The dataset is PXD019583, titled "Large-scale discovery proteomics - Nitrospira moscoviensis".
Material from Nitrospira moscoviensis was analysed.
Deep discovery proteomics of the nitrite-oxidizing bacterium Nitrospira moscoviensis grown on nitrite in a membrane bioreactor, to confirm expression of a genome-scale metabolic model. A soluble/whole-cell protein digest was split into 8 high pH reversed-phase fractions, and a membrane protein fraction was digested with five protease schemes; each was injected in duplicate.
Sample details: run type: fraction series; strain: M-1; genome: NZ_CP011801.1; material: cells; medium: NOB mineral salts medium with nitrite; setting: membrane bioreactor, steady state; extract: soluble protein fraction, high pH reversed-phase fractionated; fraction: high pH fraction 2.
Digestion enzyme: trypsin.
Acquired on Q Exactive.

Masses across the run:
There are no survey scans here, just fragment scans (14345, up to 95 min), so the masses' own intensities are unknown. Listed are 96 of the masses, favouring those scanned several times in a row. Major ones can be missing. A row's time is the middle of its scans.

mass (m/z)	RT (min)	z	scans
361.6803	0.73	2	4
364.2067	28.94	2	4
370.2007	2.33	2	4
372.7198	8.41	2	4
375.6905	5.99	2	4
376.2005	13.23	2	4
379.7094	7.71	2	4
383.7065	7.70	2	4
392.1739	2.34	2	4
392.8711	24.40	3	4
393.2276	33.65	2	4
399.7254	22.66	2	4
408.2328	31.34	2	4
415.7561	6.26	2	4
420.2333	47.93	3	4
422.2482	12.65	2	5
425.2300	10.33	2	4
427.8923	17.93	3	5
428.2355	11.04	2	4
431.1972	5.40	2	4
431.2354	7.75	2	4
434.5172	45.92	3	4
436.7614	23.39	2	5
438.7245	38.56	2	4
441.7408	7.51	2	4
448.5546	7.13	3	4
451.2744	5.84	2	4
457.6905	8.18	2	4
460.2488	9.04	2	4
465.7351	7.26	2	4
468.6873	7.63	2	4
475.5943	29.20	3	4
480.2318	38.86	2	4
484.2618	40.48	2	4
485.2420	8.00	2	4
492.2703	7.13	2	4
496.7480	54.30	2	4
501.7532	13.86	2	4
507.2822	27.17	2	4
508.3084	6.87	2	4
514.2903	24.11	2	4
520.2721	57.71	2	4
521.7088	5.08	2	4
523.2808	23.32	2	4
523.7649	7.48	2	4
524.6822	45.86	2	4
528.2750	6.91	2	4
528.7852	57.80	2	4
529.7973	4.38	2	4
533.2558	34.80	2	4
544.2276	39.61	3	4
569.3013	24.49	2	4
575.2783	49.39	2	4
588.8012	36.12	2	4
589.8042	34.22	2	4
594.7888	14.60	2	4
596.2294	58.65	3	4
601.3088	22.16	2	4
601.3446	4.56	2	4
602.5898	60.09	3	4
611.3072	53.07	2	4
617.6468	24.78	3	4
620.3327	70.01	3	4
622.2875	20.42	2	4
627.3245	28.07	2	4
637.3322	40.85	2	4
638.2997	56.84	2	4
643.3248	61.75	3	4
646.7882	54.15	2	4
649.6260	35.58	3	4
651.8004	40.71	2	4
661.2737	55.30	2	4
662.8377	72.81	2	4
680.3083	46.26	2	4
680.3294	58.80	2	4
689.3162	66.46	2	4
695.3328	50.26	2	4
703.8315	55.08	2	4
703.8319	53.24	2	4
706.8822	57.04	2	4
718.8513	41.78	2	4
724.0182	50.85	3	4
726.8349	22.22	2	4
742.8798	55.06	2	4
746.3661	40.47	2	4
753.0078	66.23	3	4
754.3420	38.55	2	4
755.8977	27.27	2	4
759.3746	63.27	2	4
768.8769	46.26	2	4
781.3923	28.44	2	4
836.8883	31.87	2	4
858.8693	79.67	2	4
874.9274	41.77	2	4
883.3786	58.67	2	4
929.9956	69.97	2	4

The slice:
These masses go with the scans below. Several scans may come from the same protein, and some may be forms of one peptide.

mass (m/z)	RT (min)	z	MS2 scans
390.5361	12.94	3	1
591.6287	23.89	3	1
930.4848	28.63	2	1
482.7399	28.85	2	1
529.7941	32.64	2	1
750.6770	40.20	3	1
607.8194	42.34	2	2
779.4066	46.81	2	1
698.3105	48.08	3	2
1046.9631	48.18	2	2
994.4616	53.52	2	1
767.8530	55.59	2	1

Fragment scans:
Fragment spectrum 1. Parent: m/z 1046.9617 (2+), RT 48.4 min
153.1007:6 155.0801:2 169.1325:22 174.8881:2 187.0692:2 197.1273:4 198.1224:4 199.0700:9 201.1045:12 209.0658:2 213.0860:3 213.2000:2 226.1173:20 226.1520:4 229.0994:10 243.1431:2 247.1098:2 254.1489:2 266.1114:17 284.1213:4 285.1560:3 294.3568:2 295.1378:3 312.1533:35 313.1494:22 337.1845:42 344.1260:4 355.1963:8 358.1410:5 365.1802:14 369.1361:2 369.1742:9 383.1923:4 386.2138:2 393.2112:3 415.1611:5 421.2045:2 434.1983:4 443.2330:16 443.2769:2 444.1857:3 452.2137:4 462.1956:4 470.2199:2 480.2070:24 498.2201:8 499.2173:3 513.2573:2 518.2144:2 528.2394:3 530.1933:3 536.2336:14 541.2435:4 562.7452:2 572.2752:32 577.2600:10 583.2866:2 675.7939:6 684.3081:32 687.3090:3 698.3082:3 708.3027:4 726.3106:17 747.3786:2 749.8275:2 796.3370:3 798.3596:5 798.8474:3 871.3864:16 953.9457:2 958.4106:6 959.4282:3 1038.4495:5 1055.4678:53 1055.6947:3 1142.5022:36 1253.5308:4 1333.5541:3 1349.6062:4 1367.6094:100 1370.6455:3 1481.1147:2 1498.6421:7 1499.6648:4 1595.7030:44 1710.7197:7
Ion assignments:
386.2138	y4
443.2330	y5
572.2752	y6
687.3090	y7
871.3864	y9
958.4106	y10
1055.4678	y11
528.2394	y11^2
1142.5022	y12
1367.6094	y14
684.3081	y14^2
1498.6421	y15
749.8275	y15^2
1595.7030	y16
798.3596	y16^2
1710.7197	y17
953.9457	y19^2
187.0692	b2
284.1213	b3
383.1923	b4
498.2201	b5
726.3106	b7
1038.4495	b10
562.7452	y12-H2O^2
1253.5308	y13-NH3
1349.6062	y14-H2O
675.7939	y14-NH3^2
266.1114	b3-H2O
365.1802	b4-H2O
480.2070	b5-H2O
577.2600	b6-H2O
708.3027	b7-H2O
355.1963	a4
470.2199	a5
155.0801	internal-GP
169.1325	internal-PV-CO
197.1273	internal-PV
198.1224	internal-PQ-CO
201.1045	internal-PM-CO
213.0860	internal-DP
226.1173	internal-PQ
229.0994	internal-PM
254.1489	internal-GPV
295.1378	internal-PQS-H2O
312.1533	internal-PVD
313.1494	internal-PQS
344.1260	internal-DPM
369.1742	internal-GPVD
444.1857	internal-MPQS
541.2435	internal-PMPQS
Assignment: EGPVDPMPQSPSPSDEGGGPR
Chance of being right: 0.99
Source protein: Prokaryotic ubiquitin-like protein UBact (ubact, A0A0K2G9F6)

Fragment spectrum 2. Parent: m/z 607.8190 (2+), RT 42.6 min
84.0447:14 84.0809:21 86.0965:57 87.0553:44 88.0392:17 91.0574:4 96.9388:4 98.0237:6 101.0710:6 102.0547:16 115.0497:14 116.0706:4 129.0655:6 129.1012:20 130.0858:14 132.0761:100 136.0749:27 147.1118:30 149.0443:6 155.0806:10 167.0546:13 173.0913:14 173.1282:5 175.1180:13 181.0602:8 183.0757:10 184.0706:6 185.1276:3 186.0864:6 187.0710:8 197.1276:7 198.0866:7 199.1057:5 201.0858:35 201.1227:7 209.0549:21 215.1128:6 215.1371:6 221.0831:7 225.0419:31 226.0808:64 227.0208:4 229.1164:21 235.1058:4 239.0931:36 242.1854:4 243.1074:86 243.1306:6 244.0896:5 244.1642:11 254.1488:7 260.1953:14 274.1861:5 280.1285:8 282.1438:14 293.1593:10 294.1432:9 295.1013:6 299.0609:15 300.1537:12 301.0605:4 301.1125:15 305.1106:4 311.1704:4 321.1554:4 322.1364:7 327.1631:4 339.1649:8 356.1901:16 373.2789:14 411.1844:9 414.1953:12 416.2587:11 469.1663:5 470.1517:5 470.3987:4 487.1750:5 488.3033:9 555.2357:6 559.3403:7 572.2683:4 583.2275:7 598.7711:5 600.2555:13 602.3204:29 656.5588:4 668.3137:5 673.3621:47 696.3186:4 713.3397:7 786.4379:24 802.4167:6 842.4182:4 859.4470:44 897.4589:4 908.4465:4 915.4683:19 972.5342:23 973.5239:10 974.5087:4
Ion assignments:
147.1118	y1
260.1953	y2
373.2789	y3
488.3033	y4
559.3403	y5
859.4470	y8
972.5342	y9
243.1074	b2
356.1901	b3
129.1012	y1-H2O
130.0858	y1-NH3
242.1854	y2-H2O
842.4182	y8-NH3
226.0808	b2-NH3
339.1649	b3-NH3
87.0553	a1
215.1128	a2
282.1438	internal-LGE-H2O
300.1537	internal-LGE
301.1125	internal-GEN
414.1953	internal-LGEN
84.0447	imm(E-H2O)
84.0809	imm(K-NH3)
86.0965	imm(L/I)
88.0392	imm(D)
101.0710	imm(Q)
102.0547	imm(E)
Assignment: NQLGENADLLK
Chance of being right: 0.99
Source protein: Elongation factor P (efp, A0A0K2GC09)

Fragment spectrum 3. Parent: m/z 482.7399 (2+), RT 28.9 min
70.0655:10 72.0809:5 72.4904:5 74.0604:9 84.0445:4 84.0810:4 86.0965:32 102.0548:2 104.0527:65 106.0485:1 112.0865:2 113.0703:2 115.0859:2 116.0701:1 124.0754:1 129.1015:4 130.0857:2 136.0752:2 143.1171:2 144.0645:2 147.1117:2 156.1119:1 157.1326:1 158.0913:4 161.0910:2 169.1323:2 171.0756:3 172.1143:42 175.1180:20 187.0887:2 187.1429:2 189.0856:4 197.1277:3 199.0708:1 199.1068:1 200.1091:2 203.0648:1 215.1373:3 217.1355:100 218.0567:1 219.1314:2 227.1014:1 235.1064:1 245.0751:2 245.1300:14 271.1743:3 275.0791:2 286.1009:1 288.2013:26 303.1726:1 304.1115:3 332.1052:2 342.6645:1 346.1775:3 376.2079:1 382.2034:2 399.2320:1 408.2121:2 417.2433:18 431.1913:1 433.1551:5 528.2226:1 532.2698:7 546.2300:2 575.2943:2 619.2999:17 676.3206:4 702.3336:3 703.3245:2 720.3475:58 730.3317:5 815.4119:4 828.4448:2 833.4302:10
Ion assignments:
175.1180	y1
288.2013	y2
417.2433	y3
532.2698	y4
619.2999	y5
720.3475	y6
833.4302	y7
245.1300	b2
346.1775	b3
158.0913	y1-NH3
271.1743	y2-NH3
399.2320	y3-H2O
702.3336	y6-H2O
703.3245	y6-NH3
408.2121	y7-H2O^2
217.1355	a2
161.0910	internal-TS-CO
171.0756	internal-TS-H2O
187.1429	internal-LT-CO
189.0856	internal-TS
197.1277	internal-LT-H2O
203.0648	internal-SD
215.1373	internal-LT
245.0751	internal-DE
286.1009	internal-TSD-H2O
304.1115	internal-TSD
332.1052	internal-SDE
433.1551	internal-TSDE
74.0604	imm(T)
84.0445	imm(E-H2O)
86.0965	imm(L/I)
102.0548	imm(E)
104.0527	imm(M)
112.0865	imm(R-NH3)
Assignment: MLTSDEIR
Chance of being right: 0.99
Source protein: DNA gyrase subunit B (gyrB, A0A0K2G792)

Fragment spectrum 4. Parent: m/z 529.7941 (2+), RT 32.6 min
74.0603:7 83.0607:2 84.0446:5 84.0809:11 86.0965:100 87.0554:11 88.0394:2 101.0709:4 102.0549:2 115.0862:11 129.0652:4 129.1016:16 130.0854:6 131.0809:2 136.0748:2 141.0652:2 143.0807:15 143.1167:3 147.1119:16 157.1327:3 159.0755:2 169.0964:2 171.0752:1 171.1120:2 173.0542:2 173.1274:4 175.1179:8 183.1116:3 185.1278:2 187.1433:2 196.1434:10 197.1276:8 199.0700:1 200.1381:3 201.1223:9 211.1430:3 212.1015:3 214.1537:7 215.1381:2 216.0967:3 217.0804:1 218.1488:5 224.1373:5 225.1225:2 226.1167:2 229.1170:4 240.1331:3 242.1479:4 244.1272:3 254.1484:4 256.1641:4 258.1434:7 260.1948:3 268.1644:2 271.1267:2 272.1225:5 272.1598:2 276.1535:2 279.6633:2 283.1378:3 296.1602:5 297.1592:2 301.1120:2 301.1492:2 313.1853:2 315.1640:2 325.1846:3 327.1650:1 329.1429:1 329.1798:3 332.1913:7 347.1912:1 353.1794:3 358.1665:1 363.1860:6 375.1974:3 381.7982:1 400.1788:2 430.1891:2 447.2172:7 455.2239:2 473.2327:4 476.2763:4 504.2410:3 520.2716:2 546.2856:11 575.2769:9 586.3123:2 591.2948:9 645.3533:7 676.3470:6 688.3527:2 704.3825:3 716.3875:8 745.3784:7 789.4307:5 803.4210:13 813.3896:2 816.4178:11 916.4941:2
Ion assignments:
147.1119	y1
218.1488	y2
332.1913	y3
447.2172	y4
546.2856	y5
645.3533	y6
716.3875	y7
803.4210	y8
143.0807	b2
256.1641	b3
129.1016	y1-H2O
130.0854	y1-NH3
200.1381	y2-H2O
201.1223	y2-NH3
315.1640	y3-NH3
430.1891	y4-NH3
325.1846	b4-H2O
115.0862	a2
131.0809	internal-SA-CO
141.0652	internal-SA-H2O
143.1167	internal-AV-CO
157.1327	internal-AL-CO
159.0755	internal-SA
171.1120	internal-AV
185.1278	internal-AL
240.1331	internal-SAV-H2O
254.1484	internal-ALS-H2O
258.1434	internal-SAV
272.1598	internal-ALS
301.1120	internal-DNA
329.1429	internal-VDN
400.1788	internal-VDNA
84.0809	imm(K-NH3)
86.0965	imm(L/I)
87.0554	imm(N)
88.0394	imm(D)
Assignment: AALSAVVDNAK
Chance of being right: 0.99
Source protein: DNA gyrase subunit B (gyrB, A0A0K2G792)

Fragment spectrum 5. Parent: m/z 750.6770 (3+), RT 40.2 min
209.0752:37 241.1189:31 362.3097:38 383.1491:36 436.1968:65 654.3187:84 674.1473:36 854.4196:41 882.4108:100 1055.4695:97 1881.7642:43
Ion assignments:
436.1968	y9^2
1055.4695	y11
654.3187	b6
882.4108	b8
854.4196	a8
Assignment: REGPVDPMPQSPSPSDEGGGPR isolated at M+1
Chance of being right: 0.60
Source protein: Prokaryotic ubiquitin-like protein UBact (ubact, A0A0K2G9F6), if the peptide is right

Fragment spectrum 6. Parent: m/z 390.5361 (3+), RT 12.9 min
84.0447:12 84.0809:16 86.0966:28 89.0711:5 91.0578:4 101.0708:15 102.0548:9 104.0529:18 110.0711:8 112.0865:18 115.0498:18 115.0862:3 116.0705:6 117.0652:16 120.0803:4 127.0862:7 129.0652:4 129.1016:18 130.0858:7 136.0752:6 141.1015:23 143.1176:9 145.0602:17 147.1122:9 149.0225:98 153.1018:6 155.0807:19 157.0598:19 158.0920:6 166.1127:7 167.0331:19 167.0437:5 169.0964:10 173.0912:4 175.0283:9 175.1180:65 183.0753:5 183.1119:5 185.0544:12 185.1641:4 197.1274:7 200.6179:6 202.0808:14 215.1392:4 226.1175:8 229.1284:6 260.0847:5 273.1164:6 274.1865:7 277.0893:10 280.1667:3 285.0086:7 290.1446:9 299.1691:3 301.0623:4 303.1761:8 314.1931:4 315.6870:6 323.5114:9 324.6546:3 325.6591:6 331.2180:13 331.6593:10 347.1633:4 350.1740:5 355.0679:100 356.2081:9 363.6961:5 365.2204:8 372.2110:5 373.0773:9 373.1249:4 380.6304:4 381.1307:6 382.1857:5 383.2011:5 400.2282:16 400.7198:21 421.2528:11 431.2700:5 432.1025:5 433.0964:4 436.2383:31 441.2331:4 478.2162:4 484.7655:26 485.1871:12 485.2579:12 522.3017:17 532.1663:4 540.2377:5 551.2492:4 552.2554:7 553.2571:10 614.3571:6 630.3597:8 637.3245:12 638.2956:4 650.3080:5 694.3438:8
Ion assignments:
175.1180	y1
331.2180	y2
166.1127	y2^2
280.1667	y4^2
372.2110	y6^2
400.7198	y7^2
436.2383	y8^2
484.7655	y9^2
323.5114	y9^3
202.0808	b2
158.0920	y1-NH3
314.1931	y2-NH3
363.6961	y6-NH3^2
185.0544	b2-NH3
226.1175	internal-PAG
86.0966	imm(L/I)
112.0865	imm(R-NH3)
Assignment: SNPAGPSIDRR
Chance of being right: 0.99
Source protein: Putative Type IV pili biogenesis protein PilQ (NITMOv2_1246, A0A0K2G9X9)
Likely co-fragmented peptide: SGDTFVR (2+, m/z 391.19): b2 145.0602, b3 260.0847, y2 274.1865, y3 421.2528, y4 522.3017, y5 637.3245, y6 694.3438

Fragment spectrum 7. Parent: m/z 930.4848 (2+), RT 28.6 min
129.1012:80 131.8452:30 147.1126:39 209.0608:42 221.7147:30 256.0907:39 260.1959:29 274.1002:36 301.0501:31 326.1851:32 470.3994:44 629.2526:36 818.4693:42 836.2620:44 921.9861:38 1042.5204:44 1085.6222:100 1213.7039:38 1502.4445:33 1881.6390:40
Ion assignments:
147.1126	y1
260.1959	y2
818.4693	y8
1085.6222	y11
1213.7039	y12
274.1002	b3
1042.5204	b12
129.1012	y1-H2O
256.0907	b3-H2O
629.2526	b8-H2O
921.9861	parent-NH3^2
Assignment: GDTASGGTKPAVVETGATIK
Chance of being right: 0.90
Source protein: Elongation factor P (efp, A0A0K2GC09)

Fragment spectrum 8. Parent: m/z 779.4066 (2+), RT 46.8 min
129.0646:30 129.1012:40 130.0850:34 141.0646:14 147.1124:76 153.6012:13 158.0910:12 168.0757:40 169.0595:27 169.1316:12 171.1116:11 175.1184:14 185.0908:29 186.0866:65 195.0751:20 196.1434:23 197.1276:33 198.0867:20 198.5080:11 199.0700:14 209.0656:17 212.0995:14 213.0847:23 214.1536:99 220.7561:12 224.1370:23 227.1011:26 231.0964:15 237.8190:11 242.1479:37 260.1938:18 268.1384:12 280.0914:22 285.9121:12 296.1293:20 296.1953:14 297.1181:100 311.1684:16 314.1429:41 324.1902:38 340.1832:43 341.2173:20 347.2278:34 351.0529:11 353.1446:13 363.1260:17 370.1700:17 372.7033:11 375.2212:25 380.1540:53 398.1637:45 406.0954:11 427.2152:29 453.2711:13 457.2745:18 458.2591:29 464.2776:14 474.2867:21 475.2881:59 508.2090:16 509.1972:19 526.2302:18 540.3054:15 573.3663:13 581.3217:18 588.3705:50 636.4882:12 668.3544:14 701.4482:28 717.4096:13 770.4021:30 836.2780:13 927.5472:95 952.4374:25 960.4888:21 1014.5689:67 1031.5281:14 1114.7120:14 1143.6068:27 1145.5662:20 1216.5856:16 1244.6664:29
Ion assignments:
147.1124	y1
260.1938	y2
347.2278	y3
475.2881	y4
588.3705	y5
701.4482	y6
927.5472	y8
464.2776	y8^2
1014.5689	y9
1143.6068	y10
1244.6664	y11
186.0866	b2
314.1429	b3
129.1012	y1-H2O
130.0850	y1-NH3
457.2745	y4-H2O
458.2591	y4-NH3
168.0757	b2-H2O
169.0595	b2-NH3
297.1181	b3-NH3
398.1637	b4-NH3
526.2302	b5-H2O
952.4374	b9-H2O
158.0910	a2
770.4021	parent-H2O^2
185.0908	internal-SP
213.0847	internal-TE-H2O
227.1011	internal-PE
231.0964	internal-TE
340.1832	internal-PEL
427.2152	internal-SPEL
453.2711	internal-PELI
668.3544	internal-PELIQS
Assignment: QGQTESPELIQSIK
Chance of being right: 0.99
Source protein: Acetate--CoA ligase (acsA, A0A0K2GF43)
Likely co-fragmented peptide: QIVANAGGEGSVVVEK (2+, m/z 778.91): b2 242.1479, b3 341.2173, y3 375.2212, y4 474.2867, y7 717.4096, y11 1031.5281

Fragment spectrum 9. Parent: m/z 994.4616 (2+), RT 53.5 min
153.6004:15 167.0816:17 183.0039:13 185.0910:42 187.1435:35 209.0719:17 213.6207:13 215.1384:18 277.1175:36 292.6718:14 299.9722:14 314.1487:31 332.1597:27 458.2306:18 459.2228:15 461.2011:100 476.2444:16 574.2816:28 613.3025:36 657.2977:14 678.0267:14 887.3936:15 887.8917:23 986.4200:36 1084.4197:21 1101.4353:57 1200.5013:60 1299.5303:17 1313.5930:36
Ion assignments:
476.2444	y4
613.3025	y5
986.4200	y8
1101.4353	y9
1200.5013	y10
1313.5930	y11
657.2977	y11^2
887.3936	y15^2
215.1384	b2
458.2306	y4-H2O
459.2228	y4-NH3
1084.4197	y9-NH3
187.1435	a2
167.0816	internal-PS-H2O
185.0910	internal-PS
277.1175	internal-FE
314.1487	internal-PSF-H2O
332.1597	internal-PSF
461.2011	internal-PSFE
574.2816	internal-PSFEI
887.8917	y15^2 isotope
Assignment: LTPSFEIVDDEEHQSNK
Chance of being right: 0.90
Source protein: DNA gyrase subunit B (gyrB, A0A0K2G792)

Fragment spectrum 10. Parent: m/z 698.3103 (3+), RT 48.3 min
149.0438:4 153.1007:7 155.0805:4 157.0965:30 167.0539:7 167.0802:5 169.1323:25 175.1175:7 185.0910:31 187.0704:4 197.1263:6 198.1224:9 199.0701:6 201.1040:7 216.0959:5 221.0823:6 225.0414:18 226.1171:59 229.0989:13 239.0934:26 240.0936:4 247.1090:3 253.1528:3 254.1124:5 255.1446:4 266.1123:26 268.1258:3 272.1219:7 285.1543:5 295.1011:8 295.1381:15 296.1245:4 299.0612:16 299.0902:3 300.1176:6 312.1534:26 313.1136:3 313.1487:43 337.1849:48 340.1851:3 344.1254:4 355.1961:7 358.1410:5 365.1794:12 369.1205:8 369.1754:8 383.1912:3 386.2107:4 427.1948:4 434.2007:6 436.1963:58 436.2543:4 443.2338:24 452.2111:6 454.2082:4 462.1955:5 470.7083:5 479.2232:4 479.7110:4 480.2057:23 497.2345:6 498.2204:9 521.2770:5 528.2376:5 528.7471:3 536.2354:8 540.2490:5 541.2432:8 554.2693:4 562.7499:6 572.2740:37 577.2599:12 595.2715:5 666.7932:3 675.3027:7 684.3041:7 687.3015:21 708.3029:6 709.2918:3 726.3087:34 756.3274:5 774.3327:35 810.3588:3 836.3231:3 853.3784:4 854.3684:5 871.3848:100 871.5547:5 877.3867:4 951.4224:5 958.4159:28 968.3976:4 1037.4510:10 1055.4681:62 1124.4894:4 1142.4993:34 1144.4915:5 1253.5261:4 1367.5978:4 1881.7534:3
The same neutral mass as scan 1, in a different charge state and at about the same time. Recurring here: scan 1's y7, y9, y10, y11, y11^2, y12, y14 and y14^2.
Ion assignments:
175.1175	y1
386.2107	y4
443.2338	y5
572.2740	y6
687.3015	y7
774.3327	y8
871.3848	y9
436.1963	y9^2
958.4159	y10
479.7110	y10^2
1055.4681	y11
528.2376	y11^2
1142.4993	y12
1367.5978	y14
684.3041	y14^2
187.0704	b2
383.1912	b4
498.2204	b5
595.2715	b6
726.3087	b7
951.4224	b9
255.1446	y2-NH3
554.2693	y6-H2O
756.3274	y8-H2O
853.3784	y9-H2O
427.1948	y9-H2O^2
470.7083	y10-H2O^2
1037.4510	y11-H2O
1124.4894	y12-H2O
562.7499	y12-H2O^2
1253.5261	y13-NH3
675.3027	y14-H2O^2
266.1123	b3-H2O
365.1794	b4-H2O
480.2057	b5-H2O
577.2599	b6-H2O
708.3029	b7-H2O
355.1961	a4
155.0805	internal-GP
157.0965	internal-SP-CO
167.0802	internal-SP-H2O
169.1323	internal-PV-CO
185.0910	internal-SP
197.1263	internal-PV
198.1224	internal-PQ-CO
201.1040	internal-PM-CO
216.0959	internal-QS
226.1171	internal-PQ
229.0989	internal-PM
254.1124	internal-SPS-H2O
272.1219	internal-SPS
295.1381	internal-PQS-H2O
300.1176	internal-PSD
312.1534	internal-PVD
313.1487	internal-PQS
344.1254	internal-DPM
369.1754	internal-GPVD
454.2082	internal-PMPQ
497.2345	internal-PQSPS
540.2490	internal-PVDPM
541.2432	internal-PMPQS
Assignment: EGPVDPMPQSPSPSDEGGGPR
Chance of being right: 0.99
Source protein: Prokaryotic ubiquitin-like protein UBact (ubact, A0A0K2G9F6)

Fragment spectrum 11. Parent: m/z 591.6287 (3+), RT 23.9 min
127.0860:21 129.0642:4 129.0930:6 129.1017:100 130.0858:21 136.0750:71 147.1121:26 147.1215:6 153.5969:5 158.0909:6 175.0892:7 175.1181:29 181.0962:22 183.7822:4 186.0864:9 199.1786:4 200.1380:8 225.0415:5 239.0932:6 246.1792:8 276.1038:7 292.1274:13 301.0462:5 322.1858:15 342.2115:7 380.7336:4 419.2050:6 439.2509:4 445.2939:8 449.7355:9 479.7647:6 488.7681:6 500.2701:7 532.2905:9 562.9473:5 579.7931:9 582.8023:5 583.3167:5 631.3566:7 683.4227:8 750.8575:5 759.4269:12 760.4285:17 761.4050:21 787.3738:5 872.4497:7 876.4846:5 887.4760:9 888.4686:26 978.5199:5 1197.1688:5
Ion assignments:
147.1121	y1
246.1792	y2
761.4050	y7
449.7355	y8^2
579.7931	y10^2
787.3738	y14^2
200.1380	b2
129.1017	y1-H2O
130.0858	y1-NH3
136.0750	imm(Y)
Assignment: AKGQETPYHGTDELVK
Chance of being right: 0.90
Source protein: DNA gyrase subunit B (gyrB, A0A0K2G792)

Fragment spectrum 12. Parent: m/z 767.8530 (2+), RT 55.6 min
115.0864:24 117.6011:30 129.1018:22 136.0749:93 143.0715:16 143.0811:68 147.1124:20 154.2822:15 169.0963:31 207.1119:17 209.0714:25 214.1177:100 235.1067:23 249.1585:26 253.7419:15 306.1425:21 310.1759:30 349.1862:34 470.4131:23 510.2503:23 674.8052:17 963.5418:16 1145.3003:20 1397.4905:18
Ion assignments:
147.1124	y1
310.1759	y2
510.2503	y4
143.0811	b2
214.1177	b3
129.1018	y1-H2O
115.0864	a2
207.1119	internal-AY-CO
235.1067	internal-AY
306.1425	internal-AAY
136.0749	imm(Y)
Assignment: AAAYIQDYEAEYK
Chance of being right: 0.90
Source protein: Acetate--CoA ligase (acsA, A0A0K2GF43)

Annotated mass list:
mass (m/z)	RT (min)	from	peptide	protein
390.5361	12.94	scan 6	SNPAGPSIDRR	Putative Type IV pili biogenesis protein PilQ (A0A0K2G9X9)
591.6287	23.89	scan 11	AKGQETPYHGTDELVK	gyrB
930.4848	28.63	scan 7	GDTASGGTKPAVVETGATIK	efp
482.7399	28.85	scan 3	MLTSDEIR	gyrB
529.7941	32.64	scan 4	AALSAVVDNAK	gyrB
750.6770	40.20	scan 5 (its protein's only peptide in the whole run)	REGPVDPMPQSPSPSDEGGGPR isolated at M+1 (uncertain)	ubact, if the peptide is right (rests on one peptide)
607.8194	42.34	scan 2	NQLGENADLLK	efp
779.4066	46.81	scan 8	QGQTESPELIQSIK	acsA
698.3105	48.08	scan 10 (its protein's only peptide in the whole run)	EGPVDPMPQSPSPSDEGGGPR	ubact (rests on one peptide)
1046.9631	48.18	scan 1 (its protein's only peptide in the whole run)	EGPVDPMPQSPSPSDEGGGPR	ubact (rests on one peptide)
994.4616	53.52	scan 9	LTPSFEIVDDEEHQSNK	gyrB
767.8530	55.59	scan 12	AAAYIQDYEAEYK	acsA

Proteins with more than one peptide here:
- Scans 2 and 7: 2 peptides of Elongation factor P (efp, A0A0K2GC09). These scans cover residues 96-106 and 142-161 of its 186 residues.
- Scans 3, 4, 9 and 11: 4 peptides of DNA gyrase subunit B (gyrB, A0A0K2G792). These scans cover residues 469-476, 643-653, 663-679 and 727-742 of its 822 residues.
- Scans 8 and 12: 2 peptides of Acetate--CoA ligase (acsA, A0A0K2GF43). These scans cover residues 23-35 and 564-577 of its 629 residues.